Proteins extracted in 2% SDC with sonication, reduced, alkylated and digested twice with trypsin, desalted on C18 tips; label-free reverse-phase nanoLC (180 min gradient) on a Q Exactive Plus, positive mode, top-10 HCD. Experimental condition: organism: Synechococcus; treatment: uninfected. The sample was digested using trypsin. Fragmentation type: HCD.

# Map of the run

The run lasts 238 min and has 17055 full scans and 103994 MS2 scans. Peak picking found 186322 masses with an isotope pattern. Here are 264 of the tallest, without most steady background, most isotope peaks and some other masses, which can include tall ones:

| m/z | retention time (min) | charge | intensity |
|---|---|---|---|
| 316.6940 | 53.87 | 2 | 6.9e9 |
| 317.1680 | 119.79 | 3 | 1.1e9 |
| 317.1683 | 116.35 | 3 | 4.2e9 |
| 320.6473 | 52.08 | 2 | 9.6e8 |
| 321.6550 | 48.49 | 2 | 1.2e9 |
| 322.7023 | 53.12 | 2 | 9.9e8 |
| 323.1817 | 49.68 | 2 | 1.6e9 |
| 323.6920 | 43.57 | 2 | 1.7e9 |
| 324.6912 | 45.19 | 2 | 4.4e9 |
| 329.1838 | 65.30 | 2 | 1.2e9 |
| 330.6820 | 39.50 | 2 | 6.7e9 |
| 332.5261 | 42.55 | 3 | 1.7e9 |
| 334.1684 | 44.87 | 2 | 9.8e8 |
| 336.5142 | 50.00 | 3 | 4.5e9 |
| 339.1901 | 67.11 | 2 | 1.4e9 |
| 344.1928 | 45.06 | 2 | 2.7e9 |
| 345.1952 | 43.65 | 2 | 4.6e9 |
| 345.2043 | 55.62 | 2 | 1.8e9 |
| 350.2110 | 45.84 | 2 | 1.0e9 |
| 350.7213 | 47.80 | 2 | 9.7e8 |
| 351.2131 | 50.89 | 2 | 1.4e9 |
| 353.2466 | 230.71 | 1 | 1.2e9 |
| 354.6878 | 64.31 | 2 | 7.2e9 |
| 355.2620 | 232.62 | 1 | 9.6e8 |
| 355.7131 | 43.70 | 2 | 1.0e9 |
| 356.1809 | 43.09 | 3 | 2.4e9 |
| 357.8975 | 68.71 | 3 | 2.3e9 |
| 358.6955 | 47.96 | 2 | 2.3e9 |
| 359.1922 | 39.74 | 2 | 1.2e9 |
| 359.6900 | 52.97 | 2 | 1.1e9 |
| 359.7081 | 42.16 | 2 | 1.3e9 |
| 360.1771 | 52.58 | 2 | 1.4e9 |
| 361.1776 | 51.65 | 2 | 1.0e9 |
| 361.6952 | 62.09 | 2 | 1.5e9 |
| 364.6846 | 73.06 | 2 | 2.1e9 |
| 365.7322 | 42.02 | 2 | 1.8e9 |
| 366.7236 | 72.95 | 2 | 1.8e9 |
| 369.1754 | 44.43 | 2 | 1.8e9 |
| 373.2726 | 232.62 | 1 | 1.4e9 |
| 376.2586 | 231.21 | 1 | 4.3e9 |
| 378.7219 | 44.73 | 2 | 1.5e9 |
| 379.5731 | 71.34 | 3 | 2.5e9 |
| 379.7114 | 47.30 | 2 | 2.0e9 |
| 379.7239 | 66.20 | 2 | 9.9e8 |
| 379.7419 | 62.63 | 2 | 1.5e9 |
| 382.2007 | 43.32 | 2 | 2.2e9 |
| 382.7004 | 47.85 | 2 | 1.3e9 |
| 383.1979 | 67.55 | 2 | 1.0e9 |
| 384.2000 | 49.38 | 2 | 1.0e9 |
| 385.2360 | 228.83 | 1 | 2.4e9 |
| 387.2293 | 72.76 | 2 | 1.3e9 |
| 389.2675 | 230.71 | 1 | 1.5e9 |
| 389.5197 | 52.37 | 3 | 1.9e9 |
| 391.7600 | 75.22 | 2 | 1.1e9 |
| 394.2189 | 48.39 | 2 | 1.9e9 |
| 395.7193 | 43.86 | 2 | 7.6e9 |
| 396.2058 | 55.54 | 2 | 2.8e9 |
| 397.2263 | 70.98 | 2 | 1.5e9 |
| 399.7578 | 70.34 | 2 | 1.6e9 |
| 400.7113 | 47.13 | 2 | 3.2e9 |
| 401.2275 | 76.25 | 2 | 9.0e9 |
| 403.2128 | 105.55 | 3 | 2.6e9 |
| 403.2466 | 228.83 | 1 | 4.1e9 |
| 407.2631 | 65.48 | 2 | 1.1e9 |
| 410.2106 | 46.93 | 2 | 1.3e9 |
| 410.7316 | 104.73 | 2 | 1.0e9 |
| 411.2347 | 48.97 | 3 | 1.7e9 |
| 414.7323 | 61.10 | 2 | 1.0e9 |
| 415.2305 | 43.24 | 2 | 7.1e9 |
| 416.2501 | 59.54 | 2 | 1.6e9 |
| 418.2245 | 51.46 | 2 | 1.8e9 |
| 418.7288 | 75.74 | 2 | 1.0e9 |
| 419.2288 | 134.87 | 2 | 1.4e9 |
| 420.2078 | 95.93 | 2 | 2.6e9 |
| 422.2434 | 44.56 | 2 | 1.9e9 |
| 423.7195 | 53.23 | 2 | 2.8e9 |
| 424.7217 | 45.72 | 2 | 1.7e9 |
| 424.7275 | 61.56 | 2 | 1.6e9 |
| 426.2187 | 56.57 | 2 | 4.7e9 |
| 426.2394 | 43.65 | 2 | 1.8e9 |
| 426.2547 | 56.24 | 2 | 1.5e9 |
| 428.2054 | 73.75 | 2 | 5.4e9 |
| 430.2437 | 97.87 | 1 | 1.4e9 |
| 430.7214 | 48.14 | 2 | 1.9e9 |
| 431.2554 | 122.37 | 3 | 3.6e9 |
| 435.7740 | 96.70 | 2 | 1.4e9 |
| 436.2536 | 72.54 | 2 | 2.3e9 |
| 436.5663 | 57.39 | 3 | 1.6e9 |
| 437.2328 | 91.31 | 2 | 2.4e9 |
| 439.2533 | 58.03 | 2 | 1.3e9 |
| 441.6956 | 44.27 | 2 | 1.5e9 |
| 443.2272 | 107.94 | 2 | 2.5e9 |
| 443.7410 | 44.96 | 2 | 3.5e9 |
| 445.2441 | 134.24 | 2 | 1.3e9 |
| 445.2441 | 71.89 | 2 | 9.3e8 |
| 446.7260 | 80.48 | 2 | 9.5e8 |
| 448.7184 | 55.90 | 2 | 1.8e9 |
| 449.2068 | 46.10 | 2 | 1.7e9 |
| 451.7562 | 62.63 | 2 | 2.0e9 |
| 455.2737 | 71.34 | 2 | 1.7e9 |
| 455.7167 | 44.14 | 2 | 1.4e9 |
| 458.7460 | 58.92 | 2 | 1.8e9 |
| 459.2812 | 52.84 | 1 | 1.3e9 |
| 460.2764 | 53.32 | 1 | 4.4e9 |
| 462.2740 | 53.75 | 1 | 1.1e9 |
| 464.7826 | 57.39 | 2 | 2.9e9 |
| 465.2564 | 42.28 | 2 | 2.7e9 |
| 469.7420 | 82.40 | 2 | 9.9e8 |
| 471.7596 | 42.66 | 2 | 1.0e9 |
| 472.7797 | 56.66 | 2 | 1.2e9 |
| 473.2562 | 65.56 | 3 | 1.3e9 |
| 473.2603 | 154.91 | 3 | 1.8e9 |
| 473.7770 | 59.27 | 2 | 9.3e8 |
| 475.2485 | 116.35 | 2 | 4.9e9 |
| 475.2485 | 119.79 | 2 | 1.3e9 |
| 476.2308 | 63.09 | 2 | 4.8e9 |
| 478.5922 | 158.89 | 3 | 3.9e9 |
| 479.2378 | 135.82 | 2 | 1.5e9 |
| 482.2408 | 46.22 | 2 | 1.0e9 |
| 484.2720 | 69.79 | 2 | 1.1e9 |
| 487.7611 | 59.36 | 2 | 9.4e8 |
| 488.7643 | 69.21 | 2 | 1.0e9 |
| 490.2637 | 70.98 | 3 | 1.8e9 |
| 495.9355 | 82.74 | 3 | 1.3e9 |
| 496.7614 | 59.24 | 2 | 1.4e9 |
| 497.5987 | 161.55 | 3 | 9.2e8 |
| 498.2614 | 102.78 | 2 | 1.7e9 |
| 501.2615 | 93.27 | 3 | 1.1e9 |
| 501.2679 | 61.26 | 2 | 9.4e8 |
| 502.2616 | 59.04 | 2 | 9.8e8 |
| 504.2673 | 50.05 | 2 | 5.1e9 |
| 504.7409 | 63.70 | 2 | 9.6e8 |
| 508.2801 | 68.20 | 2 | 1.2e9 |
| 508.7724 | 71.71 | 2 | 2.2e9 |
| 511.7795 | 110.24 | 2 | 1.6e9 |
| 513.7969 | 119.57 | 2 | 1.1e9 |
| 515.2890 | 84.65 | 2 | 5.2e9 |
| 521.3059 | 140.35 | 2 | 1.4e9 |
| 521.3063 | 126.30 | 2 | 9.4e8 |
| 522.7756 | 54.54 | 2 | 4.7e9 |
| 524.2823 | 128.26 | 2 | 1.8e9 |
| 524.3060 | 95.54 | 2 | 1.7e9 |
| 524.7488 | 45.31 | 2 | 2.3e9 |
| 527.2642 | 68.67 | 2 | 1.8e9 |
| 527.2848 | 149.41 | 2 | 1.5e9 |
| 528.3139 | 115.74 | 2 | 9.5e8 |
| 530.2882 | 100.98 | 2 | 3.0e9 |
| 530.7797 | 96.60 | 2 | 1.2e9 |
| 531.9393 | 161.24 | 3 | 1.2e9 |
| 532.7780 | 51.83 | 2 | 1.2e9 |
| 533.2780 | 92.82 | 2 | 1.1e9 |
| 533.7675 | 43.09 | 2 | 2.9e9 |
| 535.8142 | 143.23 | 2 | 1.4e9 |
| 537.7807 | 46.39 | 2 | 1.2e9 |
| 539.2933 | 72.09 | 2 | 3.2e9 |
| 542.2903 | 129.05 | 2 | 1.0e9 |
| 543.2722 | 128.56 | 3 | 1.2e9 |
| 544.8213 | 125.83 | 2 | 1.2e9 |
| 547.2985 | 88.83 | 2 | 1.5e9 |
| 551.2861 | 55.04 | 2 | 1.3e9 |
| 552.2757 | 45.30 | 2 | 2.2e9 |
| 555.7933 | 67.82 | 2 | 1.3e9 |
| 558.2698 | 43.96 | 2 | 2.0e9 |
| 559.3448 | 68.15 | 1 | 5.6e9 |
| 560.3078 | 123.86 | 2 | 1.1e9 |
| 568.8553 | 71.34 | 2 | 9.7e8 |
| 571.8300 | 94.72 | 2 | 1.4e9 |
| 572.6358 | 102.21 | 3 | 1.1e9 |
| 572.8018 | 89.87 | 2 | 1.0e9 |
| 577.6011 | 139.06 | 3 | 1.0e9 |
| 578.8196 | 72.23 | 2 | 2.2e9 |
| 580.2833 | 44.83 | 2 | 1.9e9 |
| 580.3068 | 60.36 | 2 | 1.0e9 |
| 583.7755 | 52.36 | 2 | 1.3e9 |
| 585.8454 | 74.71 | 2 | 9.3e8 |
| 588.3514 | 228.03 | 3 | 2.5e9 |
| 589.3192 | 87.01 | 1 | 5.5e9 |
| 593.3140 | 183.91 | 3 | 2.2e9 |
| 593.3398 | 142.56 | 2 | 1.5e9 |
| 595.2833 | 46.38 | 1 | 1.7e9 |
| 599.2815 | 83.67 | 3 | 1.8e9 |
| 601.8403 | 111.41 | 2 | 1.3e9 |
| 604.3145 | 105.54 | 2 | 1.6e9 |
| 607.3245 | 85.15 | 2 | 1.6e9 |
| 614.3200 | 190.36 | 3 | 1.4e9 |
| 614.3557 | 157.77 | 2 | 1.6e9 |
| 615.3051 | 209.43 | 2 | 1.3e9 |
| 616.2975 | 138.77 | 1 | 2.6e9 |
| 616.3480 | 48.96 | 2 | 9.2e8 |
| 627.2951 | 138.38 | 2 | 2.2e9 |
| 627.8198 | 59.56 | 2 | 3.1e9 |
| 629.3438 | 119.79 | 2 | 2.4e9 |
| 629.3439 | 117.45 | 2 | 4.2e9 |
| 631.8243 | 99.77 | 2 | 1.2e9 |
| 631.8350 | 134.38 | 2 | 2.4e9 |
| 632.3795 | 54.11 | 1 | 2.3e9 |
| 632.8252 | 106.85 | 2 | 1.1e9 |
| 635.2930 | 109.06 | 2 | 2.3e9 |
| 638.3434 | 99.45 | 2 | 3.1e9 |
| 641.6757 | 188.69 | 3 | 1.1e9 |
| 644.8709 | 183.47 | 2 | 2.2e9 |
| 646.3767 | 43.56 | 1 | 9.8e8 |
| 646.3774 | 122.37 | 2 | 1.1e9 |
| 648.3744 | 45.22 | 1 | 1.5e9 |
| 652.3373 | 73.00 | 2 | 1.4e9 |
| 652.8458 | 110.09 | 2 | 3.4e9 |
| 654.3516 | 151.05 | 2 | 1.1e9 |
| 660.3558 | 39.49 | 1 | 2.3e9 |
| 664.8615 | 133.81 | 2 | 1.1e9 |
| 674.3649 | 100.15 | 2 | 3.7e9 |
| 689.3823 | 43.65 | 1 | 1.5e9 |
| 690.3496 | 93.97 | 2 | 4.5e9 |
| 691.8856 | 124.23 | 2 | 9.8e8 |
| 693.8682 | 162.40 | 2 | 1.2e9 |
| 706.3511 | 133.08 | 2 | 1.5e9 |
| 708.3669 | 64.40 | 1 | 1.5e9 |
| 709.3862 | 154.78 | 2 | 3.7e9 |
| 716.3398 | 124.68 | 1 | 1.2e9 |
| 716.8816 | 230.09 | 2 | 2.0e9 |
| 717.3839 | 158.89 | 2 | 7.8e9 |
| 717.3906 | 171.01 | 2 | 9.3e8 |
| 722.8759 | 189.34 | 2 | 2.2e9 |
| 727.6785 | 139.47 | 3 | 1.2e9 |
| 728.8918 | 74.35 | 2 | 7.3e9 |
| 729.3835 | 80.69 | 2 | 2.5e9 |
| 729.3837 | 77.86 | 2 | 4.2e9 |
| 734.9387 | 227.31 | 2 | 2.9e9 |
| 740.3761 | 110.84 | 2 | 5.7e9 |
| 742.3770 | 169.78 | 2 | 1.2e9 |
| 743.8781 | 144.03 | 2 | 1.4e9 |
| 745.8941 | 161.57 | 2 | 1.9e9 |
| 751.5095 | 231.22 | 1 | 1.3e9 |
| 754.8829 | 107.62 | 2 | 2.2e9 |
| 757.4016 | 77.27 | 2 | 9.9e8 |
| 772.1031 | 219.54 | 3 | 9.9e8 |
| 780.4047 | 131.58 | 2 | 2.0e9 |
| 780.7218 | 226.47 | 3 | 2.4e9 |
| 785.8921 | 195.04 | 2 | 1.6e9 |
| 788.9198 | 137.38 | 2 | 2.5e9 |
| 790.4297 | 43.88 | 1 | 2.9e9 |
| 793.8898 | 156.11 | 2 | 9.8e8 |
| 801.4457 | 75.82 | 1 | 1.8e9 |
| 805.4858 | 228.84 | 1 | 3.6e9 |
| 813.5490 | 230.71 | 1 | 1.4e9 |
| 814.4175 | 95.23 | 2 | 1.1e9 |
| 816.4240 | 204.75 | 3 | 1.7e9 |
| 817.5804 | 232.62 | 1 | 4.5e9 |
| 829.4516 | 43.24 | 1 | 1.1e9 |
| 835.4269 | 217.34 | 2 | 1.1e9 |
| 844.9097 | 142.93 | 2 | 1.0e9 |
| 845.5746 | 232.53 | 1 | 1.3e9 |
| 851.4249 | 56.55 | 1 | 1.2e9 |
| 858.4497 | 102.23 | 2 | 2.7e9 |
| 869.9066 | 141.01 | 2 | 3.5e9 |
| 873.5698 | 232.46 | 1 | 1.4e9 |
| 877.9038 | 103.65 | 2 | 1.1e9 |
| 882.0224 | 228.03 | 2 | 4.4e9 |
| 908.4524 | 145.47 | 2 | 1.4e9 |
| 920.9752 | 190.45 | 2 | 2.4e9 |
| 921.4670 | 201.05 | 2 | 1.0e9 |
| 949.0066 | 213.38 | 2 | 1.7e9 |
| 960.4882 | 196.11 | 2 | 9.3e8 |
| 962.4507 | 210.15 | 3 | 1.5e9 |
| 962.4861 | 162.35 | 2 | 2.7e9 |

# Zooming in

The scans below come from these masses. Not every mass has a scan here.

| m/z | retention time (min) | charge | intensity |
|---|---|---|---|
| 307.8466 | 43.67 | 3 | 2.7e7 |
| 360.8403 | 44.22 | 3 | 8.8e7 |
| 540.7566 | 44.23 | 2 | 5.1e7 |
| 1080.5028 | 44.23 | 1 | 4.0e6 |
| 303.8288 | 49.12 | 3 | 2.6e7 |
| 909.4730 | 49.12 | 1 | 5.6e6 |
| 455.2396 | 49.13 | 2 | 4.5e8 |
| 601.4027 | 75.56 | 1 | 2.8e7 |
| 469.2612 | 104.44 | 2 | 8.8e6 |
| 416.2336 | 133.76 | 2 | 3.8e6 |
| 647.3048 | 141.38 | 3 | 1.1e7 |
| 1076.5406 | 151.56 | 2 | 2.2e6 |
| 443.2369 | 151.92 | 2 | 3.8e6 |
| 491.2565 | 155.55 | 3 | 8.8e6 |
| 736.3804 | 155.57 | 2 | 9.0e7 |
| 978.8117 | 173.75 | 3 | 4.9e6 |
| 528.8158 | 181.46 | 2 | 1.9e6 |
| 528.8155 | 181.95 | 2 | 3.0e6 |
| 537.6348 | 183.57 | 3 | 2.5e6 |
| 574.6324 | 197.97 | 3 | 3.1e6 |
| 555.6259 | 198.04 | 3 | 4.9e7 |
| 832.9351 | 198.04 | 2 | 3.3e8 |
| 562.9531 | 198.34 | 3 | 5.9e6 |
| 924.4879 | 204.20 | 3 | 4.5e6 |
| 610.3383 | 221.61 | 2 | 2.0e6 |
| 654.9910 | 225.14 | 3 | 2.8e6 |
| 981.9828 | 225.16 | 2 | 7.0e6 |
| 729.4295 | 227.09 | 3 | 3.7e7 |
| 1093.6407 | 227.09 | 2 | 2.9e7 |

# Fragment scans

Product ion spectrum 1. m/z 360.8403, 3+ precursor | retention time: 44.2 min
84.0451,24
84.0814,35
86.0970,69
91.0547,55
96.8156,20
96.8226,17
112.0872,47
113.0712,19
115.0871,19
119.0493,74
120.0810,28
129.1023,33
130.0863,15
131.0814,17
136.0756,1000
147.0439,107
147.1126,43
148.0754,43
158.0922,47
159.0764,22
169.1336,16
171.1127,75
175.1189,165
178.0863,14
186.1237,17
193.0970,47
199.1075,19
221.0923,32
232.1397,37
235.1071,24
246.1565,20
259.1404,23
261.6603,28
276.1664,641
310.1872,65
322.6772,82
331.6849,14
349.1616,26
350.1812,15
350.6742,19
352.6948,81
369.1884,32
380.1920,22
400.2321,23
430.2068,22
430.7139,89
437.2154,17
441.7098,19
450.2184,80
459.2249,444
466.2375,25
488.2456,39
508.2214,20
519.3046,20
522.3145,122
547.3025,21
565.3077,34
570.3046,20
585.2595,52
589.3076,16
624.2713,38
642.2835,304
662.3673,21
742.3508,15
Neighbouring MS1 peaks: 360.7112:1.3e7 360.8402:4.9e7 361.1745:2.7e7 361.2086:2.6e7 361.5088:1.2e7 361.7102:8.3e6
Candidates:
1) YGTDRPDTR, probability 99%
Fragment ions: y1 = 175.1189; y2 = 276.1664; y4 = 488.2456; y5 2+ = 322.6772; y6 2+ = 380.1920; y7 2+ = 430.7139; y8 2+ = 459.2249; b2 = 221.0923; y1-NH3 = 158.0922; y2-NH3 = 259.1404; y6-NH3 = 742.3508; y8-H2O 2+ = 450.2184; a2 = 193.0970; int(GT-CO) = 131.0814; int(GT) = 159.0764; int(DRP) = 369.1884; int(GTDR) = 430.2068; imm. R-NH3 = 112.0872; imm. Y = 136.0756

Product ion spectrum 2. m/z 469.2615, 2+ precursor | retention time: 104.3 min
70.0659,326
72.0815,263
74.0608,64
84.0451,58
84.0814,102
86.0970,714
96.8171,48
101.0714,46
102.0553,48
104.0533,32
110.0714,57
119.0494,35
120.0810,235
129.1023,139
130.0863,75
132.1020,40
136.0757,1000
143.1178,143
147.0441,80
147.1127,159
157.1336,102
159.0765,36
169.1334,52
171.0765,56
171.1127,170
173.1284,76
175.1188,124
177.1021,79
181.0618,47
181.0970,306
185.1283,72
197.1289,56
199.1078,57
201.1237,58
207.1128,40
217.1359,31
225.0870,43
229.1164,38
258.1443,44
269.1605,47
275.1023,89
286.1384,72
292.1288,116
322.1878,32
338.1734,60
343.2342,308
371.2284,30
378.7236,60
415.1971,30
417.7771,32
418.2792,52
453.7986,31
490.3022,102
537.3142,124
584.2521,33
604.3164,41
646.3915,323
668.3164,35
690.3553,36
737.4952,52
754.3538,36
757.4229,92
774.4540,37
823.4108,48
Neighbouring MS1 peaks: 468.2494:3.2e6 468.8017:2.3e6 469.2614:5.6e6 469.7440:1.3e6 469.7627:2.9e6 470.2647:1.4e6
Candidates:
1) YQGVFPVK, probability 99%
Fragment ions: y1 = 147.1127; y3 = 343.2342; y4 = 490.3022; y6 = 646.3915; y7 = 774.4540; b2 = 292.1288; y1-H2O = 129.1023; y1-NH3 = 130.0863; y7-NH3 = 757.4229; b2-NH3 = 275.1023; int(PV-CO) = 169.1334; int(PV) = 197.1289; imm. P = 70.0659; imm. V = 72.0815; imm. Q-NH3 = 84.0451; imm. K-NH3 = 84.0814; imm. Q = 101.0714; imm. F = 120.0810; imm. Y = 136.0757

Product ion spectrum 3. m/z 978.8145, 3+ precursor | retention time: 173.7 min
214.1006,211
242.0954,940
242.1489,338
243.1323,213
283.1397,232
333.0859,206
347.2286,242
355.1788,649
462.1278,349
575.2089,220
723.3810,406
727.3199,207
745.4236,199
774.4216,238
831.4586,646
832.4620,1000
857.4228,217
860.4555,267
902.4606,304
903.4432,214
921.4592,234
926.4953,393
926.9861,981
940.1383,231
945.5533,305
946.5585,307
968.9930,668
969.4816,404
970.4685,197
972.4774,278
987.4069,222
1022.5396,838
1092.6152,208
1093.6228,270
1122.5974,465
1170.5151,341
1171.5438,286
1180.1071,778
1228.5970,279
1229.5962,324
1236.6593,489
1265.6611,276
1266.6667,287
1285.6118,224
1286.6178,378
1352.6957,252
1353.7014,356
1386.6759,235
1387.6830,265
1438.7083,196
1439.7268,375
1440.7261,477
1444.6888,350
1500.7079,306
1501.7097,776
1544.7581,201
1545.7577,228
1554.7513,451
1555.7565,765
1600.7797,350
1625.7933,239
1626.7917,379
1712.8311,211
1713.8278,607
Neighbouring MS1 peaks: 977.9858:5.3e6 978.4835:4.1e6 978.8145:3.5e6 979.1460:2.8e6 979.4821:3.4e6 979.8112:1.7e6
Candidates:
1) N(deam)GC(cam)EIDSIGAIKDNLSDEQKQELLSR picked at isotope +1, probability 90%
Fragment ions: y6 = 745.4236; y12 2+ = 723.3810; y18 2+ = 1022.5396; y20 2+ = 1122.5974; y21 2+ = 1180.1071; y22 2+ = 1236.6593; y25 3+ = 940.1383; b3 = 333.0859; b4 = 462.1278; b5 = 575.2089; y10-NH3 = 1228.5970; parent-H2O 3+ = 972.4774; y10-NH3 isotope = 1229.5962

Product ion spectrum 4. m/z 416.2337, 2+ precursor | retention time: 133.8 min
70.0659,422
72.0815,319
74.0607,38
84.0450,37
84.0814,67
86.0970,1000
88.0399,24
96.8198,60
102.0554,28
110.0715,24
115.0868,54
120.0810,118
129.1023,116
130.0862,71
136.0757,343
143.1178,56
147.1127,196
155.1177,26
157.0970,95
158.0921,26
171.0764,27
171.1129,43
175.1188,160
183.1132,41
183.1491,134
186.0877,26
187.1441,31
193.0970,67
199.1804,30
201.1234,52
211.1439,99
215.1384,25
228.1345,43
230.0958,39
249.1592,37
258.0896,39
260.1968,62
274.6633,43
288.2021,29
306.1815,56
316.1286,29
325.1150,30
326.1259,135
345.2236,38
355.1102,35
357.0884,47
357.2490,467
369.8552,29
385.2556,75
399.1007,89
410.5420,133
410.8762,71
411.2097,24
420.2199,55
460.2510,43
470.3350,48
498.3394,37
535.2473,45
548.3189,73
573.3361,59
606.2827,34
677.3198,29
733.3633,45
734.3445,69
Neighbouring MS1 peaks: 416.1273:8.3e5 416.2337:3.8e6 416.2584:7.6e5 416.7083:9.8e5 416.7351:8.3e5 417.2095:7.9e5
Candidates:
1) (pyro)-QSYLPLK, probability 95%
Fragment ions: y1 = 147.1127; y2 = 260.1968; y3 = 357.2490; y4 = 470.3350; y1-H2O = 129.1023; y1-NH3 = 130.0862; a1 = 84.0450; a2 = 171.0764; int(LP-CO) = 183.1491; int(LP) = 211.1439; imm. P = 70.0659; imm. K-NH3 = 84.0814; imm. L/I = 86.0970; imm. Y = 136.0757

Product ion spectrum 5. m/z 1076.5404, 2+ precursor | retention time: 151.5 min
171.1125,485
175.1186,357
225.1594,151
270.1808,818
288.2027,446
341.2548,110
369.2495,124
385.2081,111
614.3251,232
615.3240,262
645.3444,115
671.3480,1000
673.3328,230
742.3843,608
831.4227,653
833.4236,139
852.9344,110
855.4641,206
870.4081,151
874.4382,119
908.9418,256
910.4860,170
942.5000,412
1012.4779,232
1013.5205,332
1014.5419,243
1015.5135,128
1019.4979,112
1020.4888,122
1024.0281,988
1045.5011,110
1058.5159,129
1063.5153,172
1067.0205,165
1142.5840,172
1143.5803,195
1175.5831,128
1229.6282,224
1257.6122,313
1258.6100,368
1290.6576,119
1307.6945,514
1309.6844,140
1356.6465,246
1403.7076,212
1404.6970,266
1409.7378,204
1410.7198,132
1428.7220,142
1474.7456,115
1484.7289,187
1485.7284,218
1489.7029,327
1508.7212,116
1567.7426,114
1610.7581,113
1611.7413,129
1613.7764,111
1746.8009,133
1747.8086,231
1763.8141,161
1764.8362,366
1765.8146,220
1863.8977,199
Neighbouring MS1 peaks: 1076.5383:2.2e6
Candidates:
1) AVVVHGAGGFDEASLAGPNDLR, probability 75%
2) another sequence or form, probability 25%
Fragment ions: y1 = 175.1186; y2 = 288.2027; y5 = 614.3251; y6 = 671.3480; y7 = 742.3843; y8 = 855.4641; y9 = 942.5000; y11 = 1142.5840; y12 = 1257.6122; b2 = 171.1125; b3 = 270.1808; b4 = 369.2495; y18-H2O = 1765.8146; a4 = 341.2548; y11 isotope = 1143.5803; y12 isotope = 1258.6100

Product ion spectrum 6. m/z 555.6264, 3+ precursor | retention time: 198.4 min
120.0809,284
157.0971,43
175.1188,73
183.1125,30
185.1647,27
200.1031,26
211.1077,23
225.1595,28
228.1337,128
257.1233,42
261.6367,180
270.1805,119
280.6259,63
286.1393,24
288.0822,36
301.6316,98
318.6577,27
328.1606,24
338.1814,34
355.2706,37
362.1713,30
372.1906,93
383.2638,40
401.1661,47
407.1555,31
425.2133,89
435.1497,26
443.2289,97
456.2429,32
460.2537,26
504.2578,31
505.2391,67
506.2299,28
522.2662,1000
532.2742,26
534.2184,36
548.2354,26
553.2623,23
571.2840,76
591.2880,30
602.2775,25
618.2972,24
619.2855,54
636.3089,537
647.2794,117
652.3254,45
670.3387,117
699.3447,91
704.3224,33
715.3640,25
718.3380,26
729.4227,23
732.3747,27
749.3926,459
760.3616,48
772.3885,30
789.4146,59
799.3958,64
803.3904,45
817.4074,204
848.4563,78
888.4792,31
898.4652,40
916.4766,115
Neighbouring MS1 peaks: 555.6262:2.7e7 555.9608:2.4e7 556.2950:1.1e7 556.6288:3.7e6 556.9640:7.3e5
Candidates:
1) VGLLGDDFVLNPSYR, probability 99%
Fragment ions: y1 = 175.1188; y2 = 338.1814; y3 = 425.2133; y4 = 522.2662; y4 2+ = 261.6367; y5 = 636.3089; y5 2+ = 318.6577; y6 = 749.3926; y7 = 848.4563; b2 = 157.0971; b3 = 270.1805; b4 = 383.2638; b7 = 670.3387; b8 = 817.4074; b9 = 916.4766; y4-H2O = 504.2578; y4-NH3 = 505.2391; y5-H2O = 618.2972; y5-NH3 = 619.2855; b7-H2O = 652.3254; b8-H2O = 799.3958; b9-H2O = 898.4652; a4 = 355.2706; a8 = 789.4146; a9 = 888.4792; int(LN) = 228.1337; int(LGD) = 286.1393; int(GDD) = 288.0822; int(DFV) = 362.1713; int(LGDD) = 401.1661; int(GDDF) = 435.1497; imm. F = 120.0809

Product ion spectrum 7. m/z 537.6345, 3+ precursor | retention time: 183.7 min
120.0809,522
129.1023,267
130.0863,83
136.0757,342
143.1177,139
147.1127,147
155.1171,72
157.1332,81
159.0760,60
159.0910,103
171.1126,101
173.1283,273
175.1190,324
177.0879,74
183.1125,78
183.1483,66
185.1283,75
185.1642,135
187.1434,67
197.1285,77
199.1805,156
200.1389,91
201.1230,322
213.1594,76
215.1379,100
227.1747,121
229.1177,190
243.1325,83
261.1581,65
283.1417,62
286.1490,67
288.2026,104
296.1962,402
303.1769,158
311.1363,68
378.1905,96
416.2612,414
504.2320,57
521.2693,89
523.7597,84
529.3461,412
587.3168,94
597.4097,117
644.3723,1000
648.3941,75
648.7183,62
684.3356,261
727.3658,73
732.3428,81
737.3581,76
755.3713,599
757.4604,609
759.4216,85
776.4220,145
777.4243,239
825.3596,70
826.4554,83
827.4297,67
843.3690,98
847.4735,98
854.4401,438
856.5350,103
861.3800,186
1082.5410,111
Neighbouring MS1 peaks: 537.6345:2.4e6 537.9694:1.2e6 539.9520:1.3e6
Candidates:
1) KYGATYAVLDILQR, probability 99%
Fragment ions: y1 = 175.1190; y2 = 303.1769; y3 = 416.2612; y4 = 529.3461; y5 = 644.3723; y6 = 757.4604; b5 = 521.2693; b6 = 684.3356; b7 = 755.3713; b7 2+ = 378.1905; b8 = 854.4401; b10 = 1082.5410; y2-NH3 = 286.1490; b7-H2O = 737.3581; int(AV-CO) = 143.1177; int(AV) = 171.1126; int(VL-CO) = 185.1642; int(IL-CO) = 199.1805; int(LD-CO) = 201.1230; int(VL) = 213.1594; int(IL) = 227.1747; int(LD) = 229.1177; imm. Y = 136.0757

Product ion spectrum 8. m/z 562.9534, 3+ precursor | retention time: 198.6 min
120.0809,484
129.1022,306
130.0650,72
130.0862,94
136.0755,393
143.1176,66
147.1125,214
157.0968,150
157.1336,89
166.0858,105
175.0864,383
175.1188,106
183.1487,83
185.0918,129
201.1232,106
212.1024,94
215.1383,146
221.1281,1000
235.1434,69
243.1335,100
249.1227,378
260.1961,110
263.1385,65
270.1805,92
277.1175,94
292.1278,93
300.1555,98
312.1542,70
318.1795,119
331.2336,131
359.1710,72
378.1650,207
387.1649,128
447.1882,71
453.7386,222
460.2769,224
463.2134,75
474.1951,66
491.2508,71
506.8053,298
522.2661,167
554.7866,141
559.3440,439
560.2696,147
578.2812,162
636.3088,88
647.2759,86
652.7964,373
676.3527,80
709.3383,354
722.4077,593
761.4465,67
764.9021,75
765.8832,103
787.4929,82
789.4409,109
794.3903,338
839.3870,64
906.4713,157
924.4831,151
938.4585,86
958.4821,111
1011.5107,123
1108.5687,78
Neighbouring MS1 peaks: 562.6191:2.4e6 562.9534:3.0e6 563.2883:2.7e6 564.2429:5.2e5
Relative to scan 6, the neutral mass is about 21.98 Da heavier. The peaks in common include that scan's b2, b3, y1, y4 and y5. Moved by the same mass: scan 6's b8 to 839.3870, b9 to 938.4585.
Candidates:
1) VGLLGDDFVLNPSYR, carrying a sodium ion in place of a proton (+21.982 Da) at an undetermined site, probability 90%
Fragment ions: y1 = 175.1188; y4 = 522.2661; y5 = 636.3088; y11 2+ = 652.7964; y12 2+ = 709.3383; y13 2+ = 765.8832; y14 2+ = 794.3903; b2 = 157.0968; b3 = 270.1805; b8 = 839.3870; b9 = 938.4585; a2 = 129.1022; imm. F = 120.0809; imm. Y = 136.0755

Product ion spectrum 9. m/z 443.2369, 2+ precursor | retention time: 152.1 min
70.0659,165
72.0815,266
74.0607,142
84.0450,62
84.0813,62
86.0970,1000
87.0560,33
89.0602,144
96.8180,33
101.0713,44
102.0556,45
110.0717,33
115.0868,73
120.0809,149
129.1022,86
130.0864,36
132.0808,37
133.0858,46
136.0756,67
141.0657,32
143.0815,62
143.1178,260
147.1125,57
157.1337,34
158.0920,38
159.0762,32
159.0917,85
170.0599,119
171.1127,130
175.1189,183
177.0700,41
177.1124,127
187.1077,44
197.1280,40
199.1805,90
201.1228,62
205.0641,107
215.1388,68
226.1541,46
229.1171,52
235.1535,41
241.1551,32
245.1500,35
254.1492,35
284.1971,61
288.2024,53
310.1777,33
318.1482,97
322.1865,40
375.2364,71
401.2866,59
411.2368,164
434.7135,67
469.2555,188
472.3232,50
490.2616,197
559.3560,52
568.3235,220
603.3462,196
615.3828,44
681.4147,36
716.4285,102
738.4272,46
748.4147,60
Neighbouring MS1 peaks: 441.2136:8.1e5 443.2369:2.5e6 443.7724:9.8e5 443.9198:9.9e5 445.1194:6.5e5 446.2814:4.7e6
Candidates:
1) M(ox)GLVFFR, probability 99%
Fragment ions: y1 = 175.1189; y2 = 322.1865; y3 = 469.2555; y4 = 568.3235; y5 = 681.4147; y6 = 738.4272; b2 = 205.0641; b3 = 318.1482; y1-NH3 = 158.0920; b2-CH4SO = 141.0657; b3-CH4SO = 254.1492; a2 = 177.0700; parent-CH4SO 2+ = 411.2368; imm. V = 72.0815; imm. L/I = 86.0970; imm. F = 120.0809
Probable co-eluting peptide: GLLLDLSR/2 at m/z 443.77, with b2 = 171.1127; b3 = 284.1971; y3 = 375.2364; y4 = 490.2616; y5 = 603.3462; y6 = 716.4285

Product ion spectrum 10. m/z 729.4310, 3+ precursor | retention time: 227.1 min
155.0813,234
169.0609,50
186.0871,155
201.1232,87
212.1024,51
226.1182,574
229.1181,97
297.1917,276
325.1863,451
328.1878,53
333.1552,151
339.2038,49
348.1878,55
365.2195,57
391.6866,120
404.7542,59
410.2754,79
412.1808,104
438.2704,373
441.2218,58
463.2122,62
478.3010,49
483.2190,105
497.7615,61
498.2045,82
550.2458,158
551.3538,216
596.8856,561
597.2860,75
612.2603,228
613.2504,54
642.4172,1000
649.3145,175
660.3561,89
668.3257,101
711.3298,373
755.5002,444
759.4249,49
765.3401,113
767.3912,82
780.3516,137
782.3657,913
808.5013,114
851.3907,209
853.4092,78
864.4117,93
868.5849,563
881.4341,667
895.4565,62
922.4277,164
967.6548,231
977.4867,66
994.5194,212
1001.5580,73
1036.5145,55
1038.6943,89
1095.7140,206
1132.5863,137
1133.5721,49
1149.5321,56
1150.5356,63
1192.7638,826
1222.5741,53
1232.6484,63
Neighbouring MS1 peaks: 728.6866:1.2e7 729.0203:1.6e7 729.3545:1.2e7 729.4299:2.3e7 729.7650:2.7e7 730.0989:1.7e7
Candidates:
1) NPAEAEVAVIPGAVLIPLATIK, probability 99%
Fragment ions: y6 = 642.4172; y7 = 755.5002; y8 = 868.5849; y9 = 967.6548; y10 = 1038.6943; y11 = 1095.7140; y12 = 1192.7638; y12 2+ = 596.8856; b2 = 212.1024; b4 = 412.1808; b5 = 483.2190; b6 = 612.2603; b7 = 711.3298; b8 = 782.3657; b9 = 881.4341; b10 = 994.5194; b8-NH3 = 765.3401; b9-NH3 = 864.4117; b10-NH3 = 977.4867; int(PG) = 155.0813; int(EV-CO) = 201.1232; int(PGA) = 226.1182; int(EV) = 229.1181; int(PGAV) = 325.1863; int(IPGA) = 339.2038; int(PGAVL) = 438.2704; int(PGAVLI) = 551.3538; int(PAEAEV) = 597.2860
Probable co-eluting peptide: GQFISTSEIDALAAMVSDSNK/3 at m/z 728.69, with b2 = 186.0871; b3 = 333.1552; y3 = 348.1878; y4 = 463.2122; y5 = 550.2458; y6 = 649.3145; y7 = 780.3516; y8 = 851.3907; y9 = 922.4277; b11 = 1149.5321

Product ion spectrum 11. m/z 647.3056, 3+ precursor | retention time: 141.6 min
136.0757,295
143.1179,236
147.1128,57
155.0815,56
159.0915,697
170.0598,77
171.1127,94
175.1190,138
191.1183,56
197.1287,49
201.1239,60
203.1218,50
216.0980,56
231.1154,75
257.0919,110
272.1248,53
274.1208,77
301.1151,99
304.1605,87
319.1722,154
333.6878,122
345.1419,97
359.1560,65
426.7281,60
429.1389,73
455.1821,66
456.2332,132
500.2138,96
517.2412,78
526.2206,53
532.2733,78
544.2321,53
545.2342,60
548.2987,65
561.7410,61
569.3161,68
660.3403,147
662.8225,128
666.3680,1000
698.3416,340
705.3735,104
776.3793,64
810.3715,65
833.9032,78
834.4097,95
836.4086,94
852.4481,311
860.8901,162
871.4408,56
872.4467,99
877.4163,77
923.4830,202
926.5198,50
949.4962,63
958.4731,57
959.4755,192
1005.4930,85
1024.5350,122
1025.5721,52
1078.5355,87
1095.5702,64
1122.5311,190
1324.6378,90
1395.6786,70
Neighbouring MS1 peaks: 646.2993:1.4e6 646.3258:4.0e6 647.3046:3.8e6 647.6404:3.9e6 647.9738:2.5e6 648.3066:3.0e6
Candidates:
1) WSDGVAGGDATAWPLHGSR, probability 99%
Fragment ions: y1 = 175.1190; y3 = 319.1722; y4 = 456.2332; y5 = 569.3161; y6 = 666.3680; y6 2+ = 333.6878; y7 = 852.4481; y7 2+ = 426.7281; y8 = 923.4830; y9 = 1024.5350; y10 = 1095.5702; y13 = 1324.6378; y13 2+ = 662.8225; y14 = 1395.6786; y14 2+ = 698.3416; y16 2+ = 776.3793; y17 2+ = 833.9032; y18 2+ = 877.4163; b2 = 274.1208; b5 = 545.2342; y10-NH3 = 1078.5355; a5 = 517.2412; int(VA-CO) = 143.1179; int(VA) = 171.1127; int(DGV) = 272.1248; int(AGGD) = 301.1151; int(GDAT) = 345.1419; int(SDGV) = 359.1560; imm. W = 159.0915; y17 2+ isotope = 834.4097

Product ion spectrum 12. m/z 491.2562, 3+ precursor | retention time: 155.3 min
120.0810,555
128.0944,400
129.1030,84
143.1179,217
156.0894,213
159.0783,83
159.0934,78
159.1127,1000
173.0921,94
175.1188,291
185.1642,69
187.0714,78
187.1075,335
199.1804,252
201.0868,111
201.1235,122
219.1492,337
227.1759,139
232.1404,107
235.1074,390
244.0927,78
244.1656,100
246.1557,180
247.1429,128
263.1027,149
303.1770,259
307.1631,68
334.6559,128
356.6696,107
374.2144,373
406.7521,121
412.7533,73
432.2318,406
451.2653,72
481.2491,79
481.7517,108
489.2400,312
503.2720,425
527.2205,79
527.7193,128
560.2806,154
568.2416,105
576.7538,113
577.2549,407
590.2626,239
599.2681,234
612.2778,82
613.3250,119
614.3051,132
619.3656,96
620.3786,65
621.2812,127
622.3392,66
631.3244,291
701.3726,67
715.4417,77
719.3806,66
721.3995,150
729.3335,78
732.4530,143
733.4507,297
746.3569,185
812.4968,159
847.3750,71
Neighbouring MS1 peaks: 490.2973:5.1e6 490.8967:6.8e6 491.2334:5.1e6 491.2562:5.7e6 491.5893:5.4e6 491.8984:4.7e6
Candidates:
1) LLAEEGLDQAWAR, probability 99%
Fragment ions: y1 = 175.1188; y2 = 246.1557; y3 = 432.2318; y4 = 503.2720; y5 = 631.3244; y6 = 746.3569; b2 = 227.1759; b6 = 613.3250; y5-NH3 = 614.3051; y6-NH3 = 729.3335; a2 = 199.1804; imm. W = 159.0934

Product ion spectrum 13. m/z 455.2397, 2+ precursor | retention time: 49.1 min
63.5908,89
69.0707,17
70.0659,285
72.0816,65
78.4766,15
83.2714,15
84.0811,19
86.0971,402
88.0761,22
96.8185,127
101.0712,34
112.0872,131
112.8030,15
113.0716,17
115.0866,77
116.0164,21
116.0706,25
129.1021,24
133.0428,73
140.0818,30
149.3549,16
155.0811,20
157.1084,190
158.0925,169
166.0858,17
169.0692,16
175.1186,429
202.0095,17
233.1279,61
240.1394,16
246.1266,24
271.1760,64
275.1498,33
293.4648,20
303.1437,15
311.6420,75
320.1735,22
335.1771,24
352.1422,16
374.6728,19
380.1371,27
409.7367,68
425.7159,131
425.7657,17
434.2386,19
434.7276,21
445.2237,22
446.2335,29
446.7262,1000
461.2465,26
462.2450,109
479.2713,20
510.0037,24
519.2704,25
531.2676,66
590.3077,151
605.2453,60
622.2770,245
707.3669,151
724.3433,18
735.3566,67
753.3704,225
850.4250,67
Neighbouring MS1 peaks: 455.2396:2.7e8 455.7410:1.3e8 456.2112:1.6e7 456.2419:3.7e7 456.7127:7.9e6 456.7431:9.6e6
Candidates:
1) RYAAC(cam)IR, probability 99%
Fragment ions: y1 = 175.1186; y4 = 519.2704; y5 = 590.3077; y6 = 753.3704; b2 = 320.1735; b4 = 462.2450; b5 = 622.2770; b5 2+ = 311.6420; b6 = 735.3566; y1-H2O = 157.1084; y1-NH3 = 158.0925; y2-NH3 = 271.1760; b2-NH3 = 303.1437; b4-NH3 = 445.2237; b5-NH3 = 605.2453; a6 = 707.3669; parent-H2O 2+ = 446.2335; parent-NH3 2+ = 446.7262; imm. L/I = 86.0971; imm. R-NH3 = 112.0872; imm. C(cam) = 133.0428

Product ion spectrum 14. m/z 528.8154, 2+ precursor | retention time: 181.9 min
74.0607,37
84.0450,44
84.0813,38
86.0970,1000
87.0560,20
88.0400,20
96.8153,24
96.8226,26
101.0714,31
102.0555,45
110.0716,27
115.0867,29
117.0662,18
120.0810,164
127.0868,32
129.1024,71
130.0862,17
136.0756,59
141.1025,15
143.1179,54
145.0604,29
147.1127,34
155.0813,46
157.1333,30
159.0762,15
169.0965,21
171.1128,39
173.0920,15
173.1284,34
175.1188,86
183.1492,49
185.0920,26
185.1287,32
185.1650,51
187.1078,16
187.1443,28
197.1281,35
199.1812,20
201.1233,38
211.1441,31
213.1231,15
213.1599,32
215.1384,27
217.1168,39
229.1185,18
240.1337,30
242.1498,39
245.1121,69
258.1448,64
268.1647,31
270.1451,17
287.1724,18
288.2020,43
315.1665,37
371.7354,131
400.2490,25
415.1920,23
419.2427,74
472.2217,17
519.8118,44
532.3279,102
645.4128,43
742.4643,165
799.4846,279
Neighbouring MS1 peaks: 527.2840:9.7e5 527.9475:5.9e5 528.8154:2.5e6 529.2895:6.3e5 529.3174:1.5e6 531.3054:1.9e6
Candidates:
1) SGLGPLLMIR, probability 99%
Fragment ions: y1 = 175.1188; y2 = 288.2020; y3 = 419.2427; y4 = 532.3279; y5 = 645.4128; y6 = 742.4643; y6 2+ = 371.7354; y7 = 799.4846; y7 2+ = 400.2490; b2 = 145.0604; b3 = 258.1448; b4 = 315.1665; b3-H2O = 240.1337; a2 = 117.0662; a4 = 287.1724; parent-H2O 2+ = 519.8118; int(GP-CO) = 127.0868; int(GL-CO) = 143.1179; int(GP) = 155.0813; int(GL) = 171.1128; int(PL-CO) = 183.1492; int(PL) = 211.1441; int(LGP) = 268.1647; imm. L/I = 86.0970

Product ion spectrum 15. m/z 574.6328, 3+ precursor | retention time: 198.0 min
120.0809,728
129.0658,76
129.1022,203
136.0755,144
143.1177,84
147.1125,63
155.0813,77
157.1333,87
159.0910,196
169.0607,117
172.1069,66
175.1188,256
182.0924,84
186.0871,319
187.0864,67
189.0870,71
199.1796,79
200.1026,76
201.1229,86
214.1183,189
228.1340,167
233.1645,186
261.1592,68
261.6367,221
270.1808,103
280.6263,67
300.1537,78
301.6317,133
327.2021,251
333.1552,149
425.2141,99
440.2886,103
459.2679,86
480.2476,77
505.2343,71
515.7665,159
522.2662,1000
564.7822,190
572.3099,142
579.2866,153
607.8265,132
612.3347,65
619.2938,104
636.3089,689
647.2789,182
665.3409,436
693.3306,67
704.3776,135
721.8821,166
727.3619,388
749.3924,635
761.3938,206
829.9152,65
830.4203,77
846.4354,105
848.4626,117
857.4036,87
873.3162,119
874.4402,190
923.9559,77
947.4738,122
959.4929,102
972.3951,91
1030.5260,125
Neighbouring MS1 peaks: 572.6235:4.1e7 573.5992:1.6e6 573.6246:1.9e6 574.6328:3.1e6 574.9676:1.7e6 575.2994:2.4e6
Against scan 6, this peptide measures about 57.02 Da heavier. Recurring here: scan 6's y1, y3, y4, y4 2+, y5, y6 and y7. Shifted by that mass: scan 6's b2 to 214.1183, b3 to 327.2021, b4 to 440.2886, b7 to 727.3619.
Candidates:
1) (cam)-VGLLGDDFVLNPSYR, probability 70%
2) another sequence or form, probability 30%
Fragment ions: y1 = 175.1188; y3 = 425.2141; y4 = 522.2662; y4 2+ = 261.6367; y5 = 636.3089; y6 = 749.3924; y7 = 848.4626; b2 = 214.1183; b3 = 327.2021; b4 = 440.2886; b6 = 612.3347; b7 = 727.3619; a1 = 129.1022; int(LN) = 228.1340; imm. F = 120.0809; imm. Y = 136.0755

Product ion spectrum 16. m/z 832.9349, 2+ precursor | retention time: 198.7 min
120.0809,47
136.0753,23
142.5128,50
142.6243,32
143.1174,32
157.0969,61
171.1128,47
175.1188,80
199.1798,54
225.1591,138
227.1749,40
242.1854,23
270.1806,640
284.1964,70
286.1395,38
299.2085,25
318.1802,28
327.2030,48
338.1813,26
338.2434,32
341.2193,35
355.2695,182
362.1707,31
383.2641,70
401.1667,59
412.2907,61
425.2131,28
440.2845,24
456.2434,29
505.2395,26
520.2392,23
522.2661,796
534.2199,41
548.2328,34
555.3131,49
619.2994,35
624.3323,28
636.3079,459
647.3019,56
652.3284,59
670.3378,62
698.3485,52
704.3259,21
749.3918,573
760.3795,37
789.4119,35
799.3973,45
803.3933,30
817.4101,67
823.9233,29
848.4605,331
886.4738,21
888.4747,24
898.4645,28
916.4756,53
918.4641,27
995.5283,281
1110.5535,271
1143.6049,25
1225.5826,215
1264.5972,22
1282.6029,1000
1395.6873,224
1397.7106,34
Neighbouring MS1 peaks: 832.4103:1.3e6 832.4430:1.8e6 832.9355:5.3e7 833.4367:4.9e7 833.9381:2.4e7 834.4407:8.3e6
The same neutral mass as scan 6, at another charge and at about the same time. The peaks in common include that scan's b9, y1, y2, y3, y4, y5, y6 and y7.
Candidates:
1) VGLLGDDFVLNPSYR, probability 99%
Fragment ions: y1 = 175.1188; y2 = 338.1813; y3 = 425.2131; y4 = 522.2661; y5 = 636.3079; y6 = 749.3918; y7 = 848.4605; y8 = 995.5283; y9 = 1110.5535; y10 = 1225.5826; y11 = 1282.6029; y12 = 1395.6873; y12 2+ = 698.3485; b2 = 157.0969; b3 = 270.1806; b4 = 383.2641; b5 = 440.2845; b6 = 555.3131; b7 = 670.3378; b8 = 817.4101; b9 = 916.4756; b11 = 1143.6049; y4-NH3 = 505.2395; y11-H2O = 1264.5972; b7-H2O = 652.3284; b8-H2O = 799.3973; b9-H2O = 898.4645; a3 = 242.1854; a4 = 355.2695; a5 = 412.2907; a8 = 789.4119; a9 = 888.4747; parent-H2O 2+ = 823.9233; int(GL-CO) = 143.1174; int(GL) = 171.1128; int(LL-CO) = 199.1798; int(LL) = 227.1749; int(GLL) = 284.1964; int(LGD) = 286.1395; int(VLN) = 327.2030; int(GLLG) = 341.2193; int(DFV) = 362.1707; int(LGDD) = 401.1667; imm. F = 120.0809; imm. Y = 136.0753

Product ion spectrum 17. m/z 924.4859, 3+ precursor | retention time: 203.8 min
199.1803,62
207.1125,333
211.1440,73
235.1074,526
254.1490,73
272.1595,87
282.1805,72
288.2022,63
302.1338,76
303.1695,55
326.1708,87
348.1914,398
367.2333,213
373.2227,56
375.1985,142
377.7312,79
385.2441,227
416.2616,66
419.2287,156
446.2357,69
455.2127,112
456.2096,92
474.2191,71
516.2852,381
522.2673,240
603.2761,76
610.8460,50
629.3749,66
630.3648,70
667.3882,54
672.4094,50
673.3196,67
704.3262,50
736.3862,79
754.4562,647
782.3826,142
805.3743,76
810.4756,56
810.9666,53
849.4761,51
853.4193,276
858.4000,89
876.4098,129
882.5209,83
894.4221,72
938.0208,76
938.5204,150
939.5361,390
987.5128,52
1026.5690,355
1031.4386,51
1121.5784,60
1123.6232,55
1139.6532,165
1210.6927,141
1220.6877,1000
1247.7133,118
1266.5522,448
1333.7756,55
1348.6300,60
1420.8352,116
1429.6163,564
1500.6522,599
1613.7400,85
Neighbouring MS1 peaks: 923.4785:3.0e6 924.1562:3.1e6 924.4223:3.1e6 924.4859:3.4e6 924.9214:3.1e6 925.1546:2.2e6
Candidates:
1) SDVATFTTAPLDEPIALSGQPQLQIR picked at isotope +3, probability 90%
Fragment ions: y2 = 288.2022; y3 = 416.2616; y6 = 754.4562; y6 2+ = 377.7312; y7 = 882.5209; y8 = 939.5361; y9 = 1026.5690; y10 = 1139.6532; y11 = 1210.6927; y13 = 1420.8352; y17 2+ = 938.0208; b3 = 302.1338; b5 = 474.2191; b9 = 894.4221; b13 = 1348.6300; b5-H2O = 456.2096; b6-H2O = 603.2761; b7-H2O = 704.3262; b8-H2O = 805.3743; b9-H2O = 876.4098; int(VAT-H2O) = 254.1490; int(VAT) = 272.1595; int(APL) = 282.1805; int(PLD) = 326.1708; int(IALS) = 385.2441; int(VATF) = 419.2287; int(PLDE) = 455.2127; y17 2+ isotope = 938.5204

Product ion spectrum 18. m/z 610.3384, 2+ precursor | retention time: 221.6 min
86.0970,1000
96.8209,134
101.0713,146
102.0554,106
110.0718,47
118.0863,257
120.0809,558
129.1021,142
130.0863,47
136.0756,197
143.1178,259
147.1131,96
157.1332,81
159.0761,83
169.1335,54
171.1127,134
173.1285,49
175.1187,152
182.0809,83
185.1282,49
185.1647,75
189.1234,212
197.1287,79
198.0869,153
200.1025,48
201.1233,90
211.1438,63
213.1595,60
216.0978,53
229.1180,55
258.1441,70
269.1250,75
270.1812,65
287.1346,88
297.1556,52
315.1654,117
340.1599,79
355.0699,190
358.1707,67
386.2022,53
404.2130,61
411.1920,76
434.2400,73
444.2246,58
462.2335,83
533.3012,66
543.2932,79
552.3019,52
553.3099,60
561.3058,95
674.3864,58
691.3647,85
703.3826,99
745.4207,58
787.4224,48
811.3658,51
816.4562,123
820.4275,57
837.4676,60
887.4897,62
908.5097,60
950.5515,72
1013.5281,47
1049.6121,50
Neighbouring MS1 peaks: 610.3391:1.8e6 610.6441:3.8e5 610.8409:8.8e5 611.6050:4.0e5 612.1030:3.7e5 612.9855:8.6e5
Candidates:
1) SGLGFVLAAAGSAV, probability 99%
Fragment ions: y1 = 118.0863; y2 = 189.1234; y5 = 404.2130; b3 = 258.1441; b4 = 315.1654; b5 = 462.2335; b6 = 561.3058; b7 = 674.3864; b8 = 745.4207; b9 = 816.4562; b10 = 887.4897; y2-H2O = 171.1127; y5-H2O = 386.2022; b4-H2O = 297.1556; b5-H2O = 444.2246; b6-H2O = 543.2932; b12-H2O = 1013.5281; a5 = 434.2400; int(LA-CO) = 157.1332; int(SA) = 159.0761; int(LA) = 185.1282; int(VL-CO) = 185.1647; int(AGS-H2O) = 198.0869; int(AAG) = 200.1025; int(VL) = 213.1595; int(AGS) = 216.0978; int(AAGS) = 287.1346; imm. L/I = 86.0970; imm. F = 120.0809

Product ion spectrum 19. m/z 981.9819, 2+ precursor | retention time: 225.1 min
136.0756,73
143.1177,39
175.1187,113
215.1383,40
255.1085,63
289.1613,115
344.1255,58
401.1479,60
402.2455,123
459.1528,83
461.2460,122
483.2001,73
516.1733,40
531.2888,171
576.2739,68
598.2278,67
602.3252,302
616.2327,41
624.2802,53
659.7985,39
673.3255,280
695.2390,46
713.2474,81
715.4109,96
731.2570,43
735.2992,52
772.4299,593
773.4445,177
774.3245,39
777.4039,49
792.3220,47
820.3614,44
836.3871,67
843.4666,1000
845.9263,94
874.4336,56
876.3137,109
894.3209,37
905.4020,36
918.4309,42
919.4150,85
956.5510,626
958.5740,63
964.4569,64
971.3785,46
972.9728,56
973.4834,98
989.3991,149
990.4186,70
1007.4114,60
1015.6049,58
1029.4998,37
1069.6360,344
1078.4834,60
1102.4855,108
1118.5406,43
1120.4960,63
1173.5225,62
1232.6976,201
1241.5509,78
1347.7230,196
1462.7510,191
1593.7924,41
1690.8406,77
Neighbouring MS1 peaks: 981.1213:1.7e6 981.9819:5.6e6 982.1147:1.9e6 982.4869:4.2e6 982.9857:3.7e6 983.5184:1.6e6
Candidates:
1) GGTGPMDDYLIAGLAEINR, probability 99%
Fragment ions: y1 = 175.1187; y2 = 289.1613; y3 = 402.2455; y4 = 531.2888; y5 = 602.3252; y6 = 715.4109; y7 = 772.4299; y8 = 843.4666; y9 = 956.5510; y10 = 1069.6360; y11 = 1232.6976; y12 = 1347.7230; y13 = 1462.7510; y14 = 1593.7924; y15 = 1690.8406; y15 2+ = 845.9263; y16 2+ = 874.4336; b7 = 616.2327; b9 = 894.3209; b10 = 1007.4114; b11 = 1120.4960; b4-H2O = 255.1085; b6-H2O = 483.2001; b7-H2O = 598.2278; b9-H2O = 876.3137; b10-H2O = 989.3991; b11-H2O = 1102.4855; b12-H2O = 1173.5225; parent-H2O 2+ = 972.9728; int(PMD) = 344.1255; int(GPMD) = 401.1479; int(PMDD) = 459.1528; int(PMDDYL) = 735.2992; imm. Y = 136.0756

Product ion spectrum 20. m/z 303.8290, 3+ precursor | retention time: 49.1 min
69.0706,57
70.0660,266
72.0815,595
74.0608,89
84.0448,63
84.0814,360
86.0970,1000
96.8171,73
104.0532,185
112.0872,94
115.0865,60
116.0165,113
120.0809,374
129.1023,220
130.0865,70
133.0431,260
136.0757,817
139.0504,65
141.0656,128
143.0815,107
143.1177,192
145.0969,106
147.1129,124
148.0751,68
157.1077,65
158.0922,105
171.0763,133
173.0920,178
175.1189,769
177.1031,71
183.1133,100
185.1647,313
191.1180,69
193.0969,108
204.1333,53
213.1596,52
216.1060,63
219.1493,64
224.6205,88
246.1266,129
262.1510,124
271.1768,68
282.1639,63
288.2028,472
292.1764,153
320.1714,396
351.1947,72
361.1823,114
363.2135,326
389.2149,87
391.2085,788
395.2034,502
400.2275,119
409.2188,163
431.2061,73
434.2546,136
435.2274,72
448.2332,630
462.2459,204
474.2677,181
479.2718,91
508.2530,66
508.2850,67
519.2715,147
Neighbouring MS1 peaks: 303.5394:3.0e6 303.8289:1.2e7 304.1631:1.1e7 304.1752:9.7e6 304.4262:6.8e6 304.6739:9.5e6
Same neutral mass as scan 13, in a different charge state and at about the same time. Recurring here: that scan's b2, b4, y1 and y4.
Candidates:
1) RYAAC(cam)IR, probability 99%
Fragment ions: y1 = 175.1189; y2 = 288.2028; y3 = 448.2332; y3 2+ = 224.6205; y4 = 519.2715; b2 = 320.1714; b3 = 391.2085; b4 = 462.2459; y1-H2O = 157.1077; y1-NH3 = 158.0922; y2-NH3 = 271.1768; y3-NH3 = 431.2061; y3-NH3 2+ = 216.1060; a2 = 292.1764; a3 = 363.2135; int(AA-CO) = 115.0865; int(AA) = 143.0815; imm. L/I = 86.0970; imm. R-NH3 = 112.0872; imm. C(cam) = 133.0431; imm. Y = 136.0757

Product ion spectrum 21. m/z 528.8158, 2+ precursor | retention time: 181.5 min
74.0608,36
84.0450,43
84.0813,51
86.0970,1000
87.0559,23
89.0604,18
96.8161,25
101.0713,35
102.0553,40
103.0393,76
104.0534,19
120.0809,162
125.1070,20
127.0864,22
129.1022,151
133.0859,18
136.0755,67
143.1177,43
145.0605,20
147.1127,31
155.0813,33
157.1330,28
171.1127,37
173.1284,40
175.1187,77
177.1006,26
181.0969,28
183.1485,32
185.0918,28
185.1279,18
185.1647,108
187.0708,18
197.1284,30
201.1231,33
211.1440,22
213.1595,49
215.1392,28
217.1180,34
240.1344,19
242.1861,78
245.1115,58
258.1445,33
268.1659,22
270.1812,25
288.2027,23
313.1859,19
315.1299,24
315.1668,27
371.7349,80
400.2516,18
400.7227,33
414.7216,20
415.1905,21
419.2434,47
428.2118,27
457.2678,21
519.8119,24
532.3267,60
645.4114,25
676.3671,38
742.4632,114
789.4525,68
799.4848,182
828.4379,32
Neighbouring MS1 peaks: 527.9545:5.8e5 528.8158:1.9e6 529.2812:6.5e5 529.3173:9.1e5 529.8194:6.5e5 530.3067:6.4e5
The same precursor as scan 14 and at about the same time. Shared peaks include that scan's y1, y2, y3, y4, y5, y6, y6 2+ and y7.
Candidates:
1) SGLGPLLMIR, probability 99%
Fragment ions: y1 = 175.1187; y2 = 288.2027; y3 = 419.2434; y4 = 532.3267; y5 = 645.4114; y6 = 742.4632; y6 2+ = 371.7349; y7 = 799.4848; b2 = 145.0605; b3 = 258.1445; b4 = 315.1668; b3-H2O = 240.1344; parent-H2O 2+ = 519.8119; int(GP-CO) = 127.0864; int(GL-CO) = 143.1177; int(GP) = 155.0813; int(GL) = 171.1127; int(PL-CO) = 183.1485; int(PL) = 211.1440; int(LGP) = 268.1659; imm. L/I = 86.0970; imm. M = 104.0534

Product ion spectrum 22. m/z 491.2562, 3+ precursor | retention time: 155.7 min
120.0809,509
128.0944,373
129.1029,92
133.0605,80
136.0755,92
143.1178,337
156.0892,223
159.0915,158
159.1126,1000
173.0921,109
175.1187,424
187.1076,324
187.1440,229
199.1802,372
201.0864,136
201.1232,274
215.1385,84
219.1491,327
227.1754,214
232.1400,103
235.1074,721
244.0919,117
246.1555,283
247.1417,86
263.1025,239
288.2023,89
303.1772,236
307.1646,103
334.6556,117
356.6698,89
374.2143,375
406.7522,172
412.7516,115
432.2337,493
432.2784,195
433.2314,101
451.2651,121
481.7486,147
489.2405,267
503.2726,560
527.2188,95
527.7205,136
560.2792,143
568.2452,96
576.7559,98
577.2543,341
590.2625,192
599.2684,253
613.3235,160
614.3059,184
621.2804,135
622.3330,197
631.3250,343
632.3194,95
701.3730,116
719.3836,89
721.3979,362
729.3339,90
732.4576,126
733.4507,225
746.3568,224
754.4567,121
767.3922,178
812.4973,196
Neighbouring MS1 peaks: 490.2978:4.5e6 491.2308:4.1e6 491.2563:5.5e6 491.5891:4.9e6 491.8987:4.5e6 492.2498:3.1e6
The same precursor as scan 12 and at about the same time. The peaks in common include that scan's b2, b6, y1, y2, y3, y4, y5 and y6.
Candidates:
1) LLAEEGLDQAWAR, probability 99%
Fragment ions: y1 = 175.1187; y2 = 246.1555; y3 = 432.2337; y4 = 503.2726; y5 = 631.3250; y6 = 746.3568; b2 = 227.1754; b6 = 613.3235; y5-NH3 = 614.3059; y6-NH3 = 729.3339; a2 = 199.1802; imm. W = 159.0915

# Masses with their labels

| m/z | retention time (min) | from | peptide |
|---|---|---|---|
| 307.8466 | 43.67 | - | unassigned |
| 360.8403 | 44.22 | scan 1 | YGTDRPDTR |
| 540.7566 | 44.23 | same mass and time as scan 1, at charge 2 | YGTDRPDTR |
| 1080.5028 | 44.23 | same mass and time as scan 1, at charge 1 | YGTDRPDTR |
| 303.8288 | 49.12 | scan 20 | RYAAC(cam)IR |
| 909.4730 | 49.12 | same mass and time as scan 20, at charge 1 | RYAAC(cam)IR |
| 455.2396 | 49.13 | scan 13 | RYAAC(cam)IR |
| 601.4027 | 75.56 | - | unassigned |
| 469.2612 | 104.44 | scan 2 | YQGVFPVK |
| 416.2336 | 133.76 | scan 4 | (pyro)-QSYLPLK |
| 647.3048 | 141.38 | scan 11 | WSDGVAGGDATAWPLHGSR |
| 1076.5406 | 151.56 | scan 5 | AVVVHGAGGFDEASLAGPNDLR (uncertain) |
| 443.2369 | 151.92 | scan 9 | M(ox)GLVFFR |
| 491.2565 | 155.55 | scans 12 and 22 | LLAEEGLDQAWAR |
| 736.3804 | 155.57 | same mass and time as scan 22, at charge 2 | LLAEEGLDQAWAR |
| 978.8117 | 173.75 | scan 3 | N(deam)GC(cam)EIDSIGAIKDNLSDEQKQELLSR picked at isotope +1 |
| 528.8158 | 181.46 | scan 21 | SGLGPLLMIR |
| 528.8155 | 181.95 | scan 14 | SGLGPLLMIR |
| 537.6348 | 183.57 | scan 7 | KYGATYAVLDILQR |
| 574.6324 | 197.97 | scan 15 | (cam)-VGLLGDDFVLNPSYR (uncertain) |
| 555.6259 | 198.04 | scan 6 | VGLLGDDFVLNPSYR |
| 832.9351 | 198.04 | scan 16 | VGLLGDDFVLNPSYR |
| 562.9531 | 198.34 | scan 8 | VGLLGDDFVLNPSYR and a sodium ion in place of a proton (+21.982 Da), position not fixed by the fragments |
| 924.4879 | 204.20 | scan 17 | SDVATFTTAPLDEPIALSGQPQLQIR picked at isotope +3 |
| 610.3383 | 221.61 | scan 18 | SGLGFVLAAAGSAV |
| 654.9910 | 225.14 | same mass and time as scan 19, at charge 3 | GGTGPMDDYLIAGLAEINR |
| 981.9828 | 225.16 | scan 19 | GGTGPMDDYLIAGLAEINR |
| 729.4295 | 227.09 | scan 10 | NPAEAEVAVIPGAVLIPLATIK |
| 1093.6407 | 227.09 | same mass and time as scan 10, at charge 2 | NPAEAEVAVIPGAVLIPLATIK |